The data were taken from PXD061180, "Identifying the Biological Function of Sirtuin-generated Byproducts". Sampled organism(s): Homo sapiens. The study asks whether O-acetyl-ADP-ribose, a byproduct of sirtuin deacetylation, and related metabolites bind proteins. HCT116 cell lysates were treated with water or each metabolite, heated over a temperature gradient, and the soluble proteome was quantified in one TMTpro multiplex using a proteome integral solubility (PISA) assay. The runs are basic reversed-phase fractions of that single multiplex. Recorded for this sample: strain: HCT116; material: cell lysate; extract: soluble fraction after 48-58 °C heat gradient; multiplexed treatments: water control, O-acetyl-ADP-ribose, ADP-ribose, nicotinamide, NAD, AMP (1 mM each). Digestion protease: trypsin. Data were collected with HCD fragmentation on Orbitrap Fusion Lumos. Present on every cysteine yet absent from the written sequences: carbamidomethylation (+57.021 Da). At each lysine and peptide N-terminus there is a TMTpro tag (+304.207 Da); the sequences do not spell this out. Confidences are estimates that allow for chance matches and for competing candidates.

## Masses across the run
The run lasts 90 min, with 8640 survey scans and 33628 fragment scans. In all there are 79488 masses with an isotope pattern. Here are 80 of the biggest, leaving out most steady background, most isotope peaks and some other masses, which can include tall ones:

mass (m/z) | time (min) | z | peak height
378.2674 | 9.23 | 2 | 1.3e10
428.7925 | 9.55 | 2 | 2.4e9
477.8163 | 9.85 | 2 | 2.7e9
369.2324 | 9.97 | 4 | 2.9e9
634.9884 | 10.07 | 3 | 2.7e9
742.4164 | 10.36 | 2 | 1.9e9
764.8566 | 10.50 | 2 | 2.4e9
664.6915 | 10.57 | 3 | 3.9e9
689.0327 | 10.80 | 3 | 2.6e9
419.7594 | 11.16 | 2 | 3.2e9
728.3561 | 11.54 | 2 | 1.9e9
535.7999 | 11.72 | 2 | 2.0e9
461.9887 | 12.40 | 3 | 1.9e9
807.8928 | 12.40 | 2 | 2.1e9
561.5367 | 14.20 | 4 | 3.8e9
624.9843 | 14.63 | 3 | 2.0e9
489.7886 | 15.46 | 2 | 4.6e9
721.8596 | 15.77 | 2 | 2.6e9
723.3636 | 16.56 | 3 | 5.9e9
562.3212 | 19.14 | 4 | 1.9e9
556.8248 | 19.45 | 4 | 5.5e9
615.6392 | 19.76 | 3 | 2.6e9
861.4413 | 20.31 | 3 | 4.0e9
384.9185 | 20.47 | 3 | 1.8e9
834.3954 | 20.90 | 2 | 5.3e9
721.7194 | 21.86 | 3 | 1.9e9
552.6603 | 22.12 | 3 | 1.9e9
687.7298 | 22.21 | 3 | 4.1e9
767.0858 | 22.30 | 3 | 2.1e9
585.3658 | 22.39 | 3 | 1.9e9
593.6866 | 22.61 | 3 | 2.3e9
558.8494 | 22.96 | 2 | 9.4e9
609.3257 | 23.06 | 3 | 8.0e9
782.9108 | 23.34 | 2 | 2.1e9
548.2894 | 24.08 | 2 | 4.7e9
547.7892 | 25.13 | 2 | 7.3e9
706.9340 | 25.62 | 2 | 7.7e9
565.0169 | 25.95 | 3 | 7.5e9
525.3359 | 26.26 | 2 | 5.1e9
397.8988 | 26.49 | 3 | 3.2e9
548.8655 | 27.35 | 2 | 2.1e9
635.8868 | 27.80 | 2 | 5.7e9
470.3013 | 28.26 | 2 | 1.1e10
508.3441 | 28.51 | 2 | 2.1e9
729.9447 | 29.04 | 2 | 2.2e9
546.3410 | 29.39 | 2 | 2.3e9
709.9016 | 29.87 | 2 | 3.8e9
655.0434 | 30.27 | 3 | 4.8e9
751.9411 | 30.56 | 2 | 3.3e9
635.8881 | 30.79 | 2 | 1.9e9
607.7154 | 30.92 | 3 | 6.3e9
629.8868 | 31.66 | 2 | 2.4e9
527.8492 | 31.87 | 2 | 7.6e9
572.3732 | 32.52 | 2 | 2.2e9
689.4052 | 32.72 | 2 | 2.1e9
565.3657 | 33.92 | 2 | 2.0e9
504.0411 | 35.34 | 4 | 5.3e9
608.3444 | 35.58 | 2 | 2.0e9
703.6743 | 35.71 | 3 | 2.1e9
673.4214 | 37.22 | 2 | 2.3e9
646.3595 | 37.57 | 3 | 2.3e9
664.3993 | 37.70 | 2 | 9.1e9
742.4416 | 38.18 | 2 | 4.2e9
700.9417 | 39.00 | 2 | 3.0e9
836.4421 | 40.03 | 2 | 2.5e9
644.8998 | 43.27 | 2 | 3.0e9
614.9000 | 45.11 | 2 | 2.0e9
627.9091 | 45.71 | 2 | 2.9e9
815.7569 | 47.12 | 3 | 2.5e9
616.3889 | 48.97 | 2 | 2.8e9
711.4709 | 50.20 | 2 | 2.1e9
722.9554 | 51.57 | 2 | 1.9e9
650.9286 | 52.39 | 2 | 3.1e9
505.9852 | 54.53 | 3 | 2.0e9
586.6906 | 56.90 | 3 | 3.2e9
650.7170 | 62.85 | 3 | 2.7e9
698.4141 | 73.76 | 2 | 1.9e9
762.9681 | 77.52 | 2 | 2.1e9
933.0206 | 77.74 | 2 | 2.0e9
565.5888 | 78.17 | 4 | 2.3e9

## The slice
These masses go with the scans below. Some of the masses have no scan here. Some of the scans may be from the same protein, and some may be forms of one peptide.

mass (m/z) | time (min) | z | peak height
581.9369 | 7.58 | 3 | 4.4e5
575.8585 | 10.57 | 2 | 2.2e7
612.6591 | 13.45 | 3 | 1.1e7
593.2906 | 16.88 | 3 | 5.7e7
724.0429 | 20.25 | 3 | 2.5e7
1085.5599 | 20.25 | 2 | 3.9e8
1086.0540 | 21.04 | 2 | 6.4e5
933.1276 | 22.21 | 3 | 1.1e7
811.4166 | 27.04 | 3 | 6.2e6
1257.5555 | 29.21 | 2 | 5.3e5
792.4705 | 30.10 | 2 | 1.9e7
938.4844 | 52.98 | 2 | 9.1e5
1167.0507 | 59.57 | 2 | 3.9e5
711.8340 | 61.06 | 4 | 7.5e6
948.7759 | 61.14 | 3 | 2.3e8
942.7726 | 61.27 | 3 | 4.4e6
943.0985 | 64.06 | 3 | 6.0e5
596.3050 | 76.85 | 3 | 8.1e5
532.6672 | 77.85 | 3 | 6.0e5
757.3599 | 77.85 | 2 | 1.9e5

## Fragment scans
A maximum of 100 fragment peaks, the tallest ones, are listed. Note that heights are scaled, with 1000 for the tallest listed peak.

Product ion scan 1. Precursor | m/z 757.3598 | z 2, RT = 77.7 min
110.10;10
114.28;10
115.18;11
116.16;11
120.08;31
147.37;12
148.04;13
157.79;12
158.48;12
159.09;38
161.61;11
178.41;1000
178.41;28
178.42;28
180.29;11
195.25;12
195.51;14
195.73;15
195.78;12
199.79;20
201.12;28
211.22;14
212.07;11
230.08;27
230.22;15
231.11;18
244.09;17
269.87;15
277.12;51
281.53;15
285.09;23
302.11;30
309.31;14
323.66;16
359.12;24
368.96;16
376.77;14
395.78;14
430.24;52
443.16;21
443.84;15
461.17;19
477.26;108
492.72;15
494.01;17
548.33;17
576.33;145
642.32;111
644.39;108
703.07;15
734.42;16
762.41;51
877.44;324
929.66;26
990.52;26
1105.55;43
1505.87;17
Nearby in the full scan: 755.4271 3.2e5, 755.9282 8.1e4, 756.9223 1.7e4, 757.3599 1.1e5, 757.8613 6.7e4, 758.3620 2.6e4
Candidate peptides:
1. GDVWDIDNEF: almost certain, 99%
Peaks accounted for: 120.08 imm(F), 159.09 imm(W), 277.12 y2-H2O, 359.12 internal DNE, 477.26 b2, 548.33 a3, 576.33 b3, 734.42 a4, 762.41 b4, 877.44 b5, 990.52 b6, 1105.55 b7

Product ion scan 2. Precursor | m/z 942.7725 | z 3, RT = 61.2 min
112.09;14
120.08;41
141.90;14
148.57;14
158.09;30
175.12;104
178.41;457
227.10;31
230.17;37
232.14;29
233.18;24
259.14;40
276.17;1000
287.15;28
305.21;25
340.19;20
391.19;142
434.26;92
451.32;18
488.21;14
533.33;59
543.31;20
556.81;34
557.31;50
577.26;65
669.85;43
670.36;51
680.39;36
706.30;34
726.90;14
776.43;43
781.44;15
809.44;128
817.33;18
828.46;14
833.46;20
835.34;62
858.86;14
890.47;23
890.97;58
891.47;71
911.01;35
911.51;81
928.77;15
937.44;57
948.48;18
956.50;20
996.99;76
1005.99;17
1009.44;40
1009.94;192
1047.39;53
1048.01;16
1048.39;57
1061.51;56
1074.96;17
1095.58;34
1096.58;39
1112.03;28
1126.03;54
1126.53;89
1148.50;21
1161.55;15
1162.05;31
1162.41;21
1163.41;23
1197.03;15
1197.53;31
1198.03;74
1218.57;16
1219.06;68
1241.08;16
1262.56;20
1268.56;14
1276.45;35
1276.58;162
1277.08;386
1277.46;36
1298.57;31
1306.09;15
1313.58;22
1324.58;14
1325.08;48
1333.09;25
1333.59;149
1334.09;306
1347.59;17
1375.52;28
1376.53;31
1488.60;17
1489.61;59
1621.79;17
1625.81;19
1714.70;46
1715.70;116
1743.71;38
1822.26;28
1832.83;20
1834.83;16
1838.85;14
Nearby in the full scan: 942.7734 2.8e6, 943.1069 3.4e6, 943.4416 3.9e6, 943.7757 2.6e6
Candidate peptides:
1. EVFEFRPELVNDD[Dehydrated]DEEADDTR: about even, 45%
2. EVFEFRPELVNDDD[Dehydrated]EEADDTR: about even, 45%
Too few site-determining ions to place the modification firmly.
Peaks accounted for (top candidate): 112.09 imm(R-NH3), 120.08 imm(F), 158.09 y1-NH3, 175.12 y1, 259.14 y2-NH3, 276.17 y2, 305.21 cleaved tag, 340.19 internal PEL, 391.19 y3, 434.26 b1, 488.21 y4-H2O, 533.33 b2, 556.81 b6++, 577.26 y5, 669.85 b8++, 670.36 b8++ M+1, 680.39 b3, 706.30 y6, 781.44 a4, 809.44 b4, 817.33 y7-H2O, 835.34 y7, 890.47 b12++, 956.50 b5, 1009.44 y17++, 1047.39 y9, 1048.39 y9 M+1, 1095.58 b6-NH3, 1096.58 b6-NH3 M+1, 1162.41 y10, 1163.41 y10 M+1, 1197.03 y20++, 1197.53 y20++ M+1, 1198.03 y20++ M+2, 1218.57 b18++, 1276.45 y11, 1277.46 y11 M+1, 1375.52 y12, 1376.53 y12 M+1, 1488.60 y13, 1714.70 y15

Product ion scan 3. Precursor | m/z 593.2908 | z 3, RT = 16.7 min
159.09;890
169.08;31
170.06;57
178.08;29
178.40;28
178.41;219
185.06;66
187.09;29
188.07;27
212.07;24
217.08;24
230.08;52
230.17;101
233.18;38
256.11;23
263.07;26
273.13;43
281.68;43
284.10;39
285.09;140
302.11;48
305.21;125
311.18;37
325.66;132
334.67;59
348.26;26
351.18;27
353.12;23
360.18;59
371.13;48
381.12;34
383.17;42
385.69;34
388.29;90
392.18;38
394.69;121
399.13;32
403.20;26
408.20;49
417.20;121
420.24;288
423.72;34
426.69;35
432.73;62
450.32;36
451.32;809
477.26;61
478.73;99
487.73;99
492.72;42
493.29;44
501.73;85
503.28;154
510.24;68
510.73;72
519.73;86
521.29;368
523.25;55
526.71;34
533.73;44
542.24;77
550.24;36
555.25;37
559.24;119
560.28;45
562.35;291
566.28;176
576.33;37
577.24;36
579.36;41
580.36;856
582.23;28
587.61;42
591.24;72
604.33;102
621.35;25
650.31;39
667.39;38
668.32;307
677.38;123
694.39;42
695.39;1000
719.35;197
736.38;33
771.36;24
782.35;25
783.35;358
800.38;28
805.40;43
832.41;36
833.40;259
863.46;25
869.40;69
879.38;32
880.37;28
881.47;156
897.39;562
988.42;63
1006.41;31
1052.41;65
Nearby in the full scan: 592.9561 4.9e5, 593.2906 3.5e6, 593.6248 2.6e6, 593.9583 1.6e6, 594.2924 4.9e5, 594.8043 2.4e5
Candidate peptides:
1. DTM[Oxidation]DNWDEK: almost certain, 99%
Peaks accounted for: 159.09 imm(W), 230.08 internal DN, 263.07 internal M[Oxidation]D, 281.68 y2-H2O++, 302.11 internal WD, 305.21 cleaved tag, 420.24 b1, 432.73 y4-NH3++, 451.32 y1, 493.29 a2, 503.28 b2-H2O, 521.29 b2, 562.35 y2-H2O, 580.36 y2, 587.61 p-NH3+++, 604.33 b3-CH4SO, 650.31 b3-H2O, 668.32 b3, 677.38 y3-H2O, 695.39 y3, 719.35 b4-CH4SO, 783.35 b4, 833.40 b5-CH4SO, 863.46 y4-H2O, 869.40 a5, 879.38 b5-H2O, 880.37 b5-NH3, 881.47 y4, 897.39 b5

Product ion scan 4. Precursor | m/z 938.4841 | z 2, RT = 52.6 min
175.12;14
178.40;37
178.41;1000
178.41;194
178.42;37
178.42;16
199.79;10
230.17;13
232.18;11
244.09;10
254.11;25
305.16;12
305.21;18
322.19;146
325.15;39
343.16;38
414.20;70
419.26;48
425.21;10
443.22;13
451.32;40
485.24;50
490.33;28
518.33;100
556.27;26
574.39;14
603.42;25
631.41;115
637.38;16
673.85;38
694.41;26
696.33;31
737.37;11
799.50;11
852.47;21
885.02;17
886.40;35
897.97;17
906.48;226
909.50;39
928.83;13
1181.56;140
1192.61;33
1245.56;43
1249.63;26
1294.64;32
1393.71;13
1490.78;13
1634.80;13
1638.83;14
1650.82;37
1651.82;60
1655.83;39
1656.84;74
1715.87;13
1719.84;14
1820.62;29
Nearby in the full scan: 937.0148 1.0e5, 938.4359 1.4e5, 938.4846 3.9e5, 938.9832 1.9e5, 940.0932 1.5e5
Candidate peptides:
1. NVIPATM[Oxidation]SASFDFR: highly likely, 85%
Peaks accounted for: 175.12 y1, 305.16 y2-NH3, 305.21 cleaved tag, 322.19 y2, 419.26 b1, 490.33 a2, 518.33 b2, 603.42 a3, 631.41 b3, 799.50 b5, 906.48 p-CH4SO++, 1181.56 y11-CH4SO, 1245.56 y11, 1294.64 y12-CH4SO, 1393.71 y13-CH4SO, 1490.78 b12-CH4SO

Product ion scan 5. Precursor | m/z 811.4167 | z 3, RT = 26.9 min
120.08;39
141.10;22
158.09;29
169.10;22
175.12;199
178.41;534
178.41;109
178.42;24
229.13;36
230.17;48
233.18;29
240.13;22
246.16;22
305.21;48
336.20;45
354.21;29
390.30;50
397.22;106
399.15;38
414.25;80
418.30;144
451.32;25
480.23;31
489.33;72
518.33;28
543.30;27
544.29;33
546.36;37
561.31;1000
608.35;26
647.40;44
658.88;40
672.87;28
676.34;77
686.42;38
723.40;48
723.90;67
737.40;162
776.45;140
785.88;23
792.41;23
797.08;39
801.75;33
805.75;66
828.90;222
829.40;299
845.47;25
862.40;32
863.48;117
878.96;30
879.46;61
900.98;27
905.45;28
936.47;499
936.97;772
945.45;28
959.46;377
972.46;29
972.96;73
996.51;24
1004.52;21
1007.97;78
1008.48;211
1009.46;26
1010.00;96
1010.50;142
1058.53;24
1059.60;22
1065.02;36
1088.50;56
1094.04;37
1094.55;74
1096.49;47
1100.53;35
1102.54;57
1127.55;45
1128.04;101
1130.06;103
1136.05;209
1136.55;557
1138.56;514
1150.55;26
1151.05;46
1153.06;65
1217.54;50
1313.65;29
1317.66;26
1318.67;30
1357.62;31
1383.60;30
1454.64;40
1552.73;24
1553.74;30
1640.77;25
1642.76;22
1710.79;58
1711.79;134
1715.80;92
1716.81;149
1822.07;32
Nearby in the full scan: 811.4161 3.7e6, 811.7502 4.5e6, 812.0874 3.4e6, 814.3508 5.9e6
Candidate peptides:
1. LAGTESPVREEPGEDFPAAR: almost certain, 99%
Peaks accounted for: 120.08 imm(F), 141.10 internal PA-CO, 158.09 y1-NH3, 169.10 internal PA, 175.12 y1, 229.13 y2-NH3, 240.13 internal PAA, 246.16 y2, 305.21 cleaved tag, 390.30 a1, 397.22 y4-NH3, 399.15 internal PGED, 414.25 y4, 418.30 b1, 480.23 y9++, 489.33 b2, 544.29 y5-NH3, 546.36 b3, 561.31 y5, 608.35 b9++, 647.40 b4, 672.87 b10++, 676.34 y6, 737.40 b11++, 776.45 b5, 805.75 p-NH3+++, 828.90 y15++, 829.40 y15++ M+1, 845.47 b6-H2O, 862.40 y8, 863.48 b6, 878.96 b14++, 879.46 b14++ M+1, 936.47 b15++, 936.97 b15++ M+1, 959.46 y9, 972.46 y18++, 1007.97 y19++, 1010.00 b16++, 1010.50 b16++ M+1, 1058.53 b17++, 1059.60 b8, 1088.50 y10, 1094.04 b18++, 1094.55 b18++ M+1, 1217.54 y11, 1552.73 y14-NH3, 1553.74 y14-NH3 M+1

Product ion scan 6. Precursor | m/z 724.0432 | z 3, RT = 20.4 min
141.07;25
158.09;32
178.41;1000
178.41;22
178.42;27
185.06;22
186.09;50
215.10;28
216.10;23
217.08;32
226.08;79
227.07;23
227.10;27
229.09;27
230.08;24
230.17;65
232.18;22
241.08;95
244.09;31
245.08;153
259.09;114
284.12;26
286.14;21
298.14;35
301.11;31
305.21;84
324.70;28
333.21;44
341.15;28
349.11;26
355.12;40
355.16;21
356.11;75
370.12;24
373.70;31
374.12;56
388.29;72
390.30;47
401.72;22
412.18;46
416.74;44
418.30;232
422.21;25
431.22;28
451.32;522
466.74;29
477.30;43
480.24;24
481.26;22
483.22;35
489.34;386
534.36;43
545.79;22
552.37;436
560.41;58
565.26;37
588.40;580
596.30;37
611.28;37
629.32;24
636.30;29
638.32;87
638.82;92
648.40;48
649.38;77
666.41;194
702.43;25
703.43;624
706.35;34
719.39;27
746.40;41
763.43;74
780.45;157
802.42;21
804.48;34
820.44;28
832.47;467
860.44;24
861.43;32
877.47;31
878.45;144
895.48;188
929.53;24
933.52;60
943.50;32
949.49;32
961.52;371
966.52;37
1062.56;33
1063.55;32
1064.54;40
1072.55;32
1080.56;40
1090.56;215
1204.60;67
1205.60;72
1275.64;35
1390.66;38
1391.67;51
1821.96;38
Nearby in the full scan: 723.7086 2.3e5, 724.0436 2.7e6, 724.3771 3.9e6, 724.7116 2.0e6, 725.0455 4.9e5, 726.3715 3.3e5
Candidate peptides:
1. LAVDEEENADNNTK: almost certain, 99%
Peaks accounted for: 158.09 internal NA-CO, 186.09 internal NA, 215.10 internal VD, 216.10 internal NT, 217.08 internal DE-CO, 226.08 internal EN-H2O, 227.07 internal DE-H2O, 229.09 internal NN, 230.08 internal DN, 241.08 internal EE-H2O, 244.09 internal EN, 245.08 internal DE, 259.09 internal EE, 286.14 internal AVD, 301.11 internal NAD, 305.21 cleaved tag, 324.70 y3-H2O++, 356.11 internal DEE-H2O, 374.12 internal DEE, 390.30 a1, 418.30 b1, 451.32 y1, 489.34 b2, 534.36 y2-H2O, 552.37 y2, 560.41 a3, 588.40 b3, 596.30 y8-H2O++, 648.40 y3-H2O, 649.38 y3-NH3, 666.41 y3, 703.43 b4, 763.43 y4-NH3, 780.45 y4, 804.48 a5, 832.47 b5, 877.47 y5-H2O, 878.45 y5-NH3, 895.48 y5, 933.52 a6, 943.50 b6-H2O, 949.49 y6-NH3, 961.52 b6, 966.52 y6, 1062.56 a7, 1072.55 b7-H2O, 1080.56 y7, 1090.56 b7, 1204.60 b8, 1205.60 b8 M+1, 1275.64 b9, 1390.66 b10, 1391.67 b10 M+1

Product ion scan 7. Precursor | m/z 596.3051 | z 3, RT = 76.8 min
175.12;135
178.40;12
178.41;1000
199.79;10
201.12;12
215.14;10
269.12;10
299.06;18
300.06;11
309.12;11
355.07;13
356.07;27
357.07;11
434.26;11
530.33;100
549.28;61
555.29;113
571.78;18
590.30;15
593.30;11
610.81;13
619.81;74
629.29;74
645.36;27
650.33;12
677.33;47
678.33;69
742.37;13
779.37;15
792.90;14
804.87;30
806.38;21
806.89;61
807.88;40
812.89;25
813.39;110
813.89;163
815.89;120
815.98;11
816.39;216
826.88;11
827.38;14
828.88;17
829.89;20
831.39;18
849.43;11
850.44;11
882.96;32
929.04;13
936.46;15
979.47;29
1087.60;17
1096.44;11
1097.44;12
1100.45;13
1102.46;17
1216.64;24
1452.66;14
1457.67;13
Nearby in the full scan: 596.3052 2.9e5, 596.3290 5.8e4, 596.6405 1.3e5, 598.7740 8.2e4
Candidate peptides:
1. EDEISLEDLIER, carrying a sodium ion in place of a proton (+21.982 Da) at an undetermined site: highly likely, 90%
Peaks accounted for: 175.12 y1, 434.26 b1, 530.33 y4, 549.28 b2, 555.29 y9++, 590.30 p-H2O+++, 610.81 y10-H2O++, 619.81 y10++, 645.36 y5, 650.33 a3, 677.33 y11++, 678.33 b3, 979.47 y8-NH3

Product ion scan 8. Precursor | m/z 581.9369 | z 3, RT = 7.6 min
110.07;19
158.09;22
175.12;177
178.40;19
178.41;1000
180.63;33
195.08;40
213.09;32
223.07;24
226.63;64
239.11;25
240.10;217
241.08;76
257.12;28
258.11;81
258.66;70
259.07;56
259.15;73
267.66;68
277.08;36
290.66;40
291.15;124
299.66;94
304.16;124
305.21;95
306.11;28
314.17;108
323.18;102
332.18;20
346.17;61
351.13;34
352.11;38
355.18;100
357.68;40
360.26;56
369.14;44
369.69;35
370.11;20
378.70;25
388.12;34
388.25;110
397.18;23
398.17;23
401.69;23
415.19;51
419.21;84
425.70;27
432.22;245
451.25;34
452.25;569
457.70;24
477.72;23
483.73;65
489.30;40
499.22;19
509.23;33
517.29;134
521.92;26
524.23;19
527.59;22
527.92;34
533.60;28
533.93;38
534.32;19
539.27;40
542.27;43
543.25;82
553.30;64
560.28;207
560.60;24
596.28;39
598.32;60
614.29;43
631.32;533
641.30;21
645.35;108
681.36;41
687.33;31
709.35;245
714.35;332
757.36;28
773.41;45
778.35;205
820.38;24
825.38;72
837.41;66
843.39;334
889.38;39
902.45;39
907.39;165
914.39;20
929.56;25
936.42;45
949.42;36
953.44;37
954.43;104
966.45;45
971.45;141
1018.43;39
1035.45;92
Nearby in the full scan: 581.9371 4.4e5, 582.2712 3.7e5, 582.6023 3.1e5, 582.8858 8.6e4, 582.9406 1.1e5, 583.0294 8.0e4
Candidate peptides:
1. M[Oxidation]EQQEM[Oxidation]AQQER: almost certain, 99%
Peaks accounted for: 158.09 y1-NH3, 175.12 y1, 304.16 y2, 305.21 cleaved tag, 415.19 y3-NH3, 432.22 y3, 452.25 b1, 509.23 y8-H2O++, 517.29 b2-CH4SO, 542.27 y4-H2O, 543.25 y4-NH3, 553.30 a2, 560.28 y4, 560.60 p-CH4SO+++, 614.29 y5-NH3, 631.32 y5, 645.35 b3-CH4SO, 681.36 a3, 709.35 b3, 714.35 y6-CH4SO, 773.41 b4-CH4SO, 778.35 y6, 820.38 b4-NH3, 837.41 b4, 843.39 y7-CH4SO, 889.38 y7-H2O, 902.45 b5-CH4SO, 907.39 y7, 949.42 b5-NH3, 966.45 b5, 971.45 y8-CH4SO, 1018.43 y8-NH3, 1035.45 y8

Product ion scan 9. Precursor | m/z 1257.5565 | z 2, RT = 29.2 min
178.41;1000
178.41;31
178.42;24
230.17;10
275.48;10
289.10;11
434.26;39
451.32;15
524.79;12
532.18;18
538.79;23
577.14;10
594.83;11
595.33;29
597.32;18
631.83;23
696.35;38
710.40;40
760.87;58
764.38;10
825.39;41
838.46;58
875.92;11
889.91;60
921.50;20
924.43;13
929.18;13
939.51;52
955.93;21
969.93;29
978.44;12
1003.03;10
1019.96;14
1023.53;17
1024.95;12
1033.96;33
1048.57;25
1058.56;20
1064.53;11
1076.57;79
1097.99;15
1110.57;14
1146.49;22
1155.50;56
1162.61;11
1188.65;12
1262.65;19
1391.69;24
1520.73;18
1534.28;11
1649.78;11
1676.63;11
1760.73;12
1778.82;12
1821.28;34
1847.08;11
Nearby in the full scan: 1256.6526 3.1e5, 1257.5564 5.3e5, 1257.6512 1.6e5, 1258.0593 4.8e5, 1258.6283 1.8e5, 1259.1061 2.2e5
Candidate peptides:
1. EYLQTHWEEEECQQDVS: almost certain, 99%
Peaks accounted for: 434.26 b1, 532.18 internal CQQD, 597.32 b2, 696.35 b8++, 710.40 b3, 760.87 b9++, 825.39 b10++, 838.46 b4, 889.91 b11++, 921.50 b5-H2O, 939.51 b5, 969.93 b12++, 1024.95 b13-H2O++, 1033.96 b13++, 1048.57 a6, 1058.56 b6-H2O, 1076.57 b6, 1097.99 b14++, 1146.49 b15-H2O++, 1155.50 b15++, 1262.65 b7, 1391.69 b8, 1520.73 b9, 1649.78 b10, 1778.82 b11

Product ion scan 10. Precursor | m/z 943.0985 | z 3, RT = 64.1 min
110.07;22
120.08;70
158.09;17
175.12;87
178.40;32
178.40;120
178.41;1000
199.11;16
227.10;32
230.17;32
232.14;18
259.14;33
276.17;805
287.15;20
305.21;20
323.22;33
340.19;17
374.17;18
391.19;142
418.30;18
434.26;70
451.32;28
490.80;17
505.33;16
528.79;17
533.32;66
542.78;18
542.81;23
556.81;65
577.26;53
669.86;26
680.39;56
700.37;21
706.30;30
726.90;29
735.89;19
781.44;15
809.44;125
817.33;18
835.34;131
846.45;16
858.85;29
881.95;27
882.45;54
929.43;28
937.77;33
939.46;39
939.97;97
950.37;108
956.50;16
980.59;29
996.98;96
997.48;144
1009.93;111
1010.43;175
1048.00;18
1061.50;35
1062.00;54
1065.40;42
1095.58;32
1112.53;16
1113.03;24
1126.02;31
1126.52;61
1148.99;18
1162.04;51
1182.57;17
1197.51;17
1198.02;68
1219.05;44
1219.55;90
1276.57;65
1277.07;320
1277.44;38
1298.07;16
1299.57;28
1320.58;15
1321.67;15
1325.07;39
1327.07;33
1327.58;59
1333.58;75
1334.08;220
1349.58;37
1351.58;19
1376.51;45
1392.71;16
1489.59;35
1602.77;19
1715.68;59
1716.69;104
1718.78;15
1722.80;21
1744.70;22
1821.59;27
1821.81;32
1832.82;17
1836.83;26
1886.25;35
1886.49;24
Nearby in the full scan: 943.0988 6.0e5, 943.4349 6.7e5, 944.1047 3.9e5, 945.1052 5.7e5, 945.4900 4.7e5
Candidate peptides:
1. EVFEFRPELVN[Ammonia-loss]DDDEEADDTR: more likely than not, 70%
Peaks accounted for: 120.08 imm(F), 158.09 y1-NH3, 175.12 y1, 199.11 internal PE-CO, 227.10 internal PE, 259.14 y2-NH3, 276.17 y2, 305.21 cleaved tag, 340.19 internal PEL, 374.17 y3-NH3, 391.19 y3, 434.26 b1, 505.33 a2, 533.32 b2, 556.81 b6++, 577.26 y5, 669.86 b8++, 680.39 b3, 706.30 y6, 781.44 a4, 809.44 b4, 817.33 y7-H2O, 835.34 y7, 881.95 b12++, 882.45 b12++ M+1, 939.46 b13++, 950.37 y8, 956.50 b5, 996.98 b14++, 997.48 b14++ M+1, 1009.93 y17++, 1010.43 y17++ M+1, 1061.50 b15++, 1062.00 b15++ M+1, 1065.40 y9, 1095.58 b6-NH3, 1126.02 b16++, 1126.52 b16++ M+1, 1197.51 y20++, 1219.05 b18++, 1219.55 b18++ M+1, 1276.57 b19++, 1277.44 y11, 1321.67 b8-NH3, 1376.51 y12, 1489.59 y13, 1715.68 y15, 1716.69 y15 M+1

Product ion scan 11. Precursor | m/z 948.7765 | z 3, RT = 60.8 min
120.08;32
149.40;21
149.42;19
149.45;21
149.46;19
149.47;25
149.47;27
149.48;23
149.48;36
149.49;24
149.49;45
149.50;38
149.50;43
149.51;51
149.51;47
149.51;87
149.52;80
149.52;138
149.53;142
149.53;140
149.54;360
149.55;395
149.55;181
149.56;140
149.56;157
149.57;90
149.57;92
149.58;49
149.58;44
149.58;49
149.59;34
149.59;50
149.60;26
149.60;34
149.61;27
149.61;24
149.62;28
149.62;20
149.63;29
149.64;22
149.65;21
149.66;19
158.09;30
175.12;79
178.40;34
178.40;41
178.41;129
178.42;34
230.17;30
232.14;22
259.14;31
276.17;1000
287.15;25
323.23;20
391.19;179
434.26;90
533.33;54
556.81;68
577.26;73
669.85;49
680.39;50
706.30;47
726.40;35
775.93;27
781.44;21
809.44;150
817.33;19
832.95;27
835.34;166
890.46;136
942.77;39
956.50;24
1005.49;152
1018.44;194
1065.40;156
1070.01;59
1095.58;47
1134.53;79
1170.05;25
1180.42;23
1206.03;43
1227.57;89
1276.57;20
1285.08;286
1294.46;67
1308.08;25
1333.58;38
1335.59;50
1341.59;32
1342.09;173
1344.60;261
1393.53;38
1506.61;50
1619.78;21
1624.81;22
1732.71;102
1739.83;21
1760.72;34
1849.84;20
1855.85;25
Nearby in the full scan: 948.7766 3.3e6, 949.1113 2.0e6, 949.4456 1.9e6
Candidate peptides:
1. EVFEFRPELVNDDDEEADDTR: almost certain, 99%
Peaks accounted for: 120.08 imm(F), 158.09 y1-NH3, 175.12 y1, 259.14 y2-NH3, 276.17 y2, 391.19 y3, 434.26 b1, 533.33 b2, 556.81 b6++, 577.26 y5, 669.85 b8++, 680.39 b3, 706.30 y6, 726.40 b9++, 775.93 b10++, 781.44 a4, 809.44 b4, 817.33 y7-H2O, 832.95 b11++, 835.34 y7, 890.46 b12++, 942.77 p-H2O+++, 956.50 b5, 1005.49 b14++, 1018.44 y17++, 1065.40 y9, 1070.01 b15++, 1095.58 b6-NH3, 1134.53 b16++, 1170.05 b17++, 1180.42 y10, 1206.03 y20++, 1227.57 b18++, 1276.57 b19-NH3++, 1285.08 b19++, 1294.46 y11, 1393.53 y12, 1506.61 y13, 1732.71 y15

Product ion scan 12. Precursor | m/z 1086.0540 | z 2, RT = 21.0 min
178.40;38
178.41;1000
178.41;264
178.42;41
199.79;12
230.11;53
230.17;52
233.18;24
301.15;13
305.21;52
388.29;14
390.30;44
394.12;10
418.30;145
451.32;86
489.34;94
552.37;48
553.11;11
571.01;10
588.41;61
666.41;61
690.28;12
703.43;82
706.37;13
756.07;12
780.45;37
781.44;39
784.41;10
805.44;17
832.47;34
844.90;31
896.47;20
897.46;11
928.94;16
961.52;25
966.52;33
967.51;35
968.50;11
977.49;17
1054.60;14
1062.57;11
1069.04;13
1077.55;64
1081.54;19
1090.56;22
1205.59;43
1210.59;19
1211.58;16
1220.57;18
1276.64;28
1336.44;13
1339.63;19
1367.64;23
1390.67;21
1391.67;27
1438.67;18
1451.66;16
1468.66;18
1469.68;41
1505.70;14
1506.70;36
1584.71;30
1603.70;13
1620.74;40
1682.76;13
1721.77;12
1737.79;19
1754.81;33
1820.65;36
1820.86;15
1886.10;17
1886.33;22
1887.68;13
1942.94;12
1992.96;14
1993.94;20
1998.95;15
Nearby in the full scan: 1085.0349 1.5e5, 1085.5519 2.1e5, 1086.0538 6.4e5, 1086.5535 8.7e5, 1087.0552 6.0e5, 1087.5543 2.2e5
Against scan 6, this peptide measures about 0.99 Da heavier. Recurring here: scan 6's b5, b6, b7, y1, y2, y3, y4 and y6. Shifted by that mass: that scan's b8 to 1205.59, y7 to 1081.54.
Candidate peptides:
1. LAVDEEEN[Deamidated]ADNNTK: highly likely, 95%
Peaks accounted for: 305.21 cleaved tag, 390.30 a1, 418.30 b1, 451.32 y1, 489.34 b2, 552.37 y2, 588.41 b3, 666.41 y3, 703.43 b4, 780.45 y4, 832.47 b5, 961.52 b6, 966.52 y6, 967.51 y6 M+1, 1062.57 a7, 1077.55 p-NH3++, 1081.54 y7, 1090.56 b7, 1205.59 b8, 1210.59 y8, 1339.63 y9, 1451.66 y10-NH3, 1468.66 y10, 1505.70 b11, 1682.76 y12

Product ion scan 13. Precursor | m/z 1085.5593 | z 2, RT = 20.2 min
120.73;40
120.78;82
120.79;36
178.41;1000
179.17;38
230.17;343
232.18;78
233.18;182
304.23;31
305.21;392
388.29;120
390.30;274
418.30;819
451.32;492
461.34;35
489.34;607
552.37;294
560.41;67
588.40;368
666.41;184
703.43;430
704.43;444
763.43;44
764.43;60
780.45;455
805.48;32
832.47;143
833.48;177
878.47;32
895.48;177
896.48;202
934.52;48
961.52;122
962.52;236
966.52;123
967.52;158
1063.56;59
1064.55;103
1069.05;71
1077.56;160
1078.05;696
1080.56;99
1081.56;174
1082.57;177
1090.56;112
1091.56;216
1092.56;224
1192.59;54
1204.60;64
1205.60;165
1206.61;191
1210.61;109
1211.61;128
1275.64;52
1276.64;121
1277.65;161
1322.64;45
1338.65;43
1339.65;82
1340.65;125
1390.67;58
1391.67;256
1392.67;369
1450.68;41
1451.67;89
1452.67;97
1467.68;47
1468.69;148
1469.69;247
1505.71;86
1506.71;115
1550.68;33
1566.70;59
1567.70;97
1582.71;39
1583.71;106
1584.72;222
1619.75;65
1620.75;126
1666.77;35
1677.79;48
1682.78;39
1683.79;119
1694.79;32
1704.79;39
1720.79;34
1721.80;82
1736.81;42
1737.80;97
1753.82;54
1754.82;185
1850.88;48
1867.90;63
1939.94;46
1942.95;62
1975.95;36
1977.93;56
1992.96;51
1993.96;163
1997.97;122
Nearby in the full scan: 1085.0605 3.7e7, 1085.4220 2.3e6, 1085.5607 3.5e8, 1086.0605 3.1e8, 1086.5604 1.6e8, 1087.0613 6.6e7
The same neutral mass as scan 6, at another charge and at about the same time. Shared peaks include scan 6's b10, y1, y2, y3, y4, y5, y6 and y7.
Candidate peptides:
1. LAVDEEENADNNTK: almost certain, 99%
Peaks accounted for: 305.21 cleaved tag, 390.30 a1, 418.30 b1, 451.32 y1, 461.34 a2, 489.34 b2, 552.37 y2, 560.41 a3, 588.40 b3, 666.41 y3, 703.43 b4, 763.43 y4-NH3, 780.45 y4, 832.47 b5, 895.48 y5, 896.48 y5 M+1, 961.52 b6, 966.52 y6, 1080.56 y7, 1090.56 b7, 1204.60 b8, 1275.64 b9, 1338.65 y9, 1390.67 b10, 1450.68 y10-NH3, 1467.68 y10, 1582.71 y11

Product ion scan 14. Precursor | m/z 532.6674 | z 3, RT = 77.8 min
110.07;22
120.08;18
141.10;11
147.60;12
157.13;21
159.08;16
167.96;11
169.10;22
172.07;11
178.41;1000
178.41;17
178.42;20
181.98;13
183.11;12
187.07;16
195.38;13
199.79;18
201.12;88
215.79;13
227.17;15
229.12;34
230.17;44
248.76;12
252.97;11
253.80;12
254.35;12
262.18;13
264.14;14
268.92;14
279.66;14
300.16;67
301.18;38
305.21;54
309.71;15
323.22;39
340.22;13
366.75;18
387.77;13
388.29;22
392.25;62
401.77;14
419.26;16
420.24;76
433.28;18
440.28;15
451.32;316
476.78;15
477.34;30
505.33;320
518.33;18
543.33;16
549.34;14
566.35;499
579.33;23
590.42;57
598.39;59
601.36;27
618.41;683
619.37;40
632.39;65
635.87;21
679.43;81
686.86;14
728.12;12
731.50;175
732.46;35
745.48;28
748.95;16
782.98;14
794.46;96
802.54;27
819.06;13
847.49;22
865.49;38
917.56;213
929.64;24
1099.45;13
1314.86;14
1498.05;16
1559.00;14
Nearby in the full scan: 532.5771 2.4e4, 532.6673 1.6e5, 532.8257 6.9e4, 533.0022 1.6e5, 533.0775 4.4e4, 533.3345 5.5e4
Candidate peptides:
1. SLLLADLDK: almost certain, 99%
Peaks accounted for: 159.08 internal AD-CO, 187.07 internal AD, 201.12 internal DL-CO, 227.17 internal LL, 229.12 internal DL, 300.16 internal LAD, 305.21 cleaved tag, 340.22 y3++, 392.25 b1, 451.32 y1, 477.34 a2, 505.33 b2, 566.35 y2, 590.42 a3, 618.41 b3, 679.43 y3, 731.50 b4, 794.46 y4, 802.54 b5, 847.49 y5-H2O, 865.49 y5, 917.56 b6

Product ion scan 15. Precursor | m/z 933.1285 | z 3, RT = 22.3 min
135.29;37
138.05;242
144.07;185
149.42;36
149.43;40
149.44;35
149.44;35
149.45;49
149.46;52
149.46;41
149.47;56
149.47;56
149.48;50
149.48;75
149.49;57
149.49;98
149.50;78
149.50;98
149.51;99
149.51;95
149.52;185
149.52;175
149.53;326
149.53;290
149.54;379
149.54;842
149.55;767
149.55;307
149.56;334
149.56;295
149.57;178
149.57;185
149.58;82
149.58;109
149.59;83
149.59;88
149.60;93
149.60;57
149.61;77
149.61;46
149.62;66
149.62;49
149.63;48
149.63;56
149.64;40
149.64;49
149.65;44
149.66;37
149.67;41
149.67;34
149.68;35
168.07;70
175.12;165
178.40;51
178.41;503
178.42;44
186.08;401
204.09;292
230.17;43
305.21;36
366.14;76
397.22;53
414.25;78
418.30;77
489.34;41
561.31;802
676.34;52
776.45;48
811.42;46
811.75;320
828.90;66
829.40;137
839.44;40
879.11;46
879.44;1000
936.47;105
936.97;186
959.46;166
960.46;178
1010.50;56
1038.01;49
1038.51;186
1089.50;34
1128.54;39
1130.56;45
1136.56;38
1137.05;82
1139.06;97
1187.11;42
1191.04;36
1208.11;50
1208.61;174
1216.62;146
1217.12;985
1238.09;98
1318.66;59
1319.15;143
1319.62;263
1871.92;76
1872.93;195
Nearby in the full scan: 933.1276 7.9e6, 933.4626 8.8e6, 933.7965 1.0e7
Candidate peptides:
1. LAGTESPVREEPGEDFPAAR with O-linked sugar of composition HexNAc1Hex1 (+365.132 Da) (unlocalised): highly likely, 90%
Peaks accounted for: 138.05 oxonium HexNAc fragment, 144.07 oxonium HexNAc fragment, 168.07 oxonium HexNAc-2H2O, 175.12 y1, 186.08 oxonium HexNAc-H2O, 204.09 oxonium HexNAc, 305.21 cleaved tag, 366.14 oxonium HexHexNAc, 397.22 y4-NH3, 414.25 y4, 418.30 b1, 489.34 b2, 561.31 y5, 676.34 y6, 776.45 b5, 811.42 Y0+++, 828.90 y15++, 879.11 Y1+++, 936.47 b15++, 936.97 b15++ M+1, 959.46 y9, 960.46 y9 M+1, 1216.62 Y0++, 1871.92 b15

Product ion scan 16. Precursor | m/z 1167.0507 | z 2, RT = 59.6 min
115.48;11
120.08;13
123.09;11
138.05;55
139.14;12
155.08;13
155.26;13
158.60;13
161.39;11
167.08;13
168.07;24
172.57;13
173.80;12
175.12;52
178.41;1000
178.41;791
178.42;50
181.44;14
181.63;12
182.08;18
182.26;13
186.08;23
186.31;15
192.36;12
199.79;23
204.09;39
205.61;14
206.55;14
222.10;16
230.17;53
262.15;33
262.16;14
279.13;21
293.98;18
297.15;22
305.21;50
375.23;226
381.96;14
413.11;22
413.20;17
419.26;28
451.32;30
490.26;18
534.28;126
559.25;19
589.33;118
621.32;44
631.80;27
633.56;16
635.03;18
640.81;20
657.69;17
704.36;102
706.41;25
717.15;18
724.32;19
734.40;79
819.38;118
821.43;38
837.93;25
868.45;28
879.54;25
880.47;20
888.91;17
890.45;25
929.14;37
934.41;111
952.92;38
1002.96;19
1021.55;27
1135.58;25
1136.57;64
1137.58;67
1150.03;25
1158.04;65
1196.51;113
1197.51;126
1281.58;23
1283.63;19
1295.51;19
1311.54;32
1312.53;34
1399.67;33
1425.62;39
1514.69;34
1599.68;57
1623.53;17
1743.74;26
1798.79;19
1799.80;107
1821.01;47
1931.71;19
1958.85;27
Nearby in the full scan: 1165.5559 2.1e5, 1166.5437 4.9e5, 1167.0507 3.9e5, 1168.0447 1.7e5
Candidate peptides:
1. NDSLSSLDFDDDDVDLSR via the M+1 peak: highly likely, 90%
Peaks accounted for: 120.08 imm(F), 175.12 y1, 262.15 y2, 305.21 cleaved tag, 375.23 y3, 419.26 b1, 490.26 y4, 534.28 b2, 589.33 y5, 621.32 b3, 704.36 y6, 706.41 a4, 734.40 b4, 819.38 y7, 821.43 b5, 890.45 b6-H2O, 934.41 y8, 1021.55 b7, 1136.57 b8, 1137.58 b8 M+1, 1158.04 p-NH3++, 1196.51 y10, 1197.51 y10 M+1, 1311.54 y11, 1312.53 y11 M+1, 1743.74 b13, 1798.79 y16, 1799.80 y16 M+1

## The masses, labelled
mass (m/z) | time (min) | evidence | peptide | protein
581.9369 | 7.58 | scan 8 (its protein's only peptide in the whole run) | M[Oxidation]EQQEM[Oxidation]AQQER | RRP36 (rests on one peptide)
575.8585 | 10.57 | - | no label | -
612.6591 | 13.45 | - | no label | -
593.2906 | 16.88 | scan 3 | DTM[Oxidation]DNWDEK | ZC3H15
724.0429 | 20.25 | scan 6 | LAVDEEENADNNTK | TFRC
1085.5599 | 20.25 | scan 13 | LAVDEEENADNNTK | TFRC
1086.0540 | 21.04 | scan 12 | LAVDEEEN[Deamidated]ADNNTK | TFRC
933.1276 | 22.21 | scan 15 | LAGTESPVREEPGEDFPAAR plus O-linked sugar of composition HexNAc1Hex1 (+365.132 Da), site not determined | TFRC
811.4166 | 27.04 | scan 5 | LAGTESPVREEPGEDFPAAR | TFRC
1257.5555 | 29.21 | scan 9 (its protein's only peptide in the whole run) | EYLQTHWEEEECQQDVS | ENOPH1 (rests on one peptide)
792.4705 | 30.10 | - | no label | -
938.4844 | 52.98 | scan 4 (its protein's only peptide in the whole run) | NVIPATM[Oxidation]SASFDFR | ACY1 (rests on one peptide)
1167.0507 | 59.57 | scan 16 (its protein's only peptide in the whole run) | NDSLSSLDFDDDDVDLSR via the M+1 peak | APC (rests on one peptide)
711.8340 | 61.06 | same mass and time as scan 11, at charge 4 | EVFEFRPELVNDDDEEADDTR | ZC3H15
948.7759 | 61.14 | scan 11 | EVFEFRPELVNDDDEEADDTR | ZC3H15
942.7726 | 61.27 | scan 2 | EVFEFRPELVNDD[Dehydrated]DEEADDTR (site uncertain) | ZC3H15
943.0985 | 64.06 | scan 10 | EVFEFRPELVN[Ammonia-loss]DDDEEADDTR (uncertain) | ZC3H15, if the peptide is right
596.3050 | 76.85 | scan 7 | EDEISLEDLIER + a sodium ion in place of a proton (+21.982 Da) (site open) | ZC3H15
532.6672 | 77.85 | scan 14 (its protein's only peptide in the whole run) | SLLLADLDK | APC (rests on one peptide)
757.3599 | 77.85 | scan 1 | GDVWDIDNEF | TFRC

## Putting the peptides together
- Scans 1, 5, 6, 12, 13 and 15: 3 peptides of Transferrin receptor protein 1 (TFRC, P02786). These scans cover residues 40-53, 101-120 and 751-760 of its 760 residues.
- Scans 2, 3, 7 and 11: 3 peptides of Zinc finger CCCH domain-containing protein 15 (ZC3H15, Q8WU90). These scans cover residues 148-156, 227-238 and 293-313 of its 426 residues. Scan 10 may belong here too.
- Scans 14 and 16: 2 peptides of Adenomatous polyposis coli protein (APC, P25054). These scans cover residues 142-150 and 1859-1876 of its 2843 residues.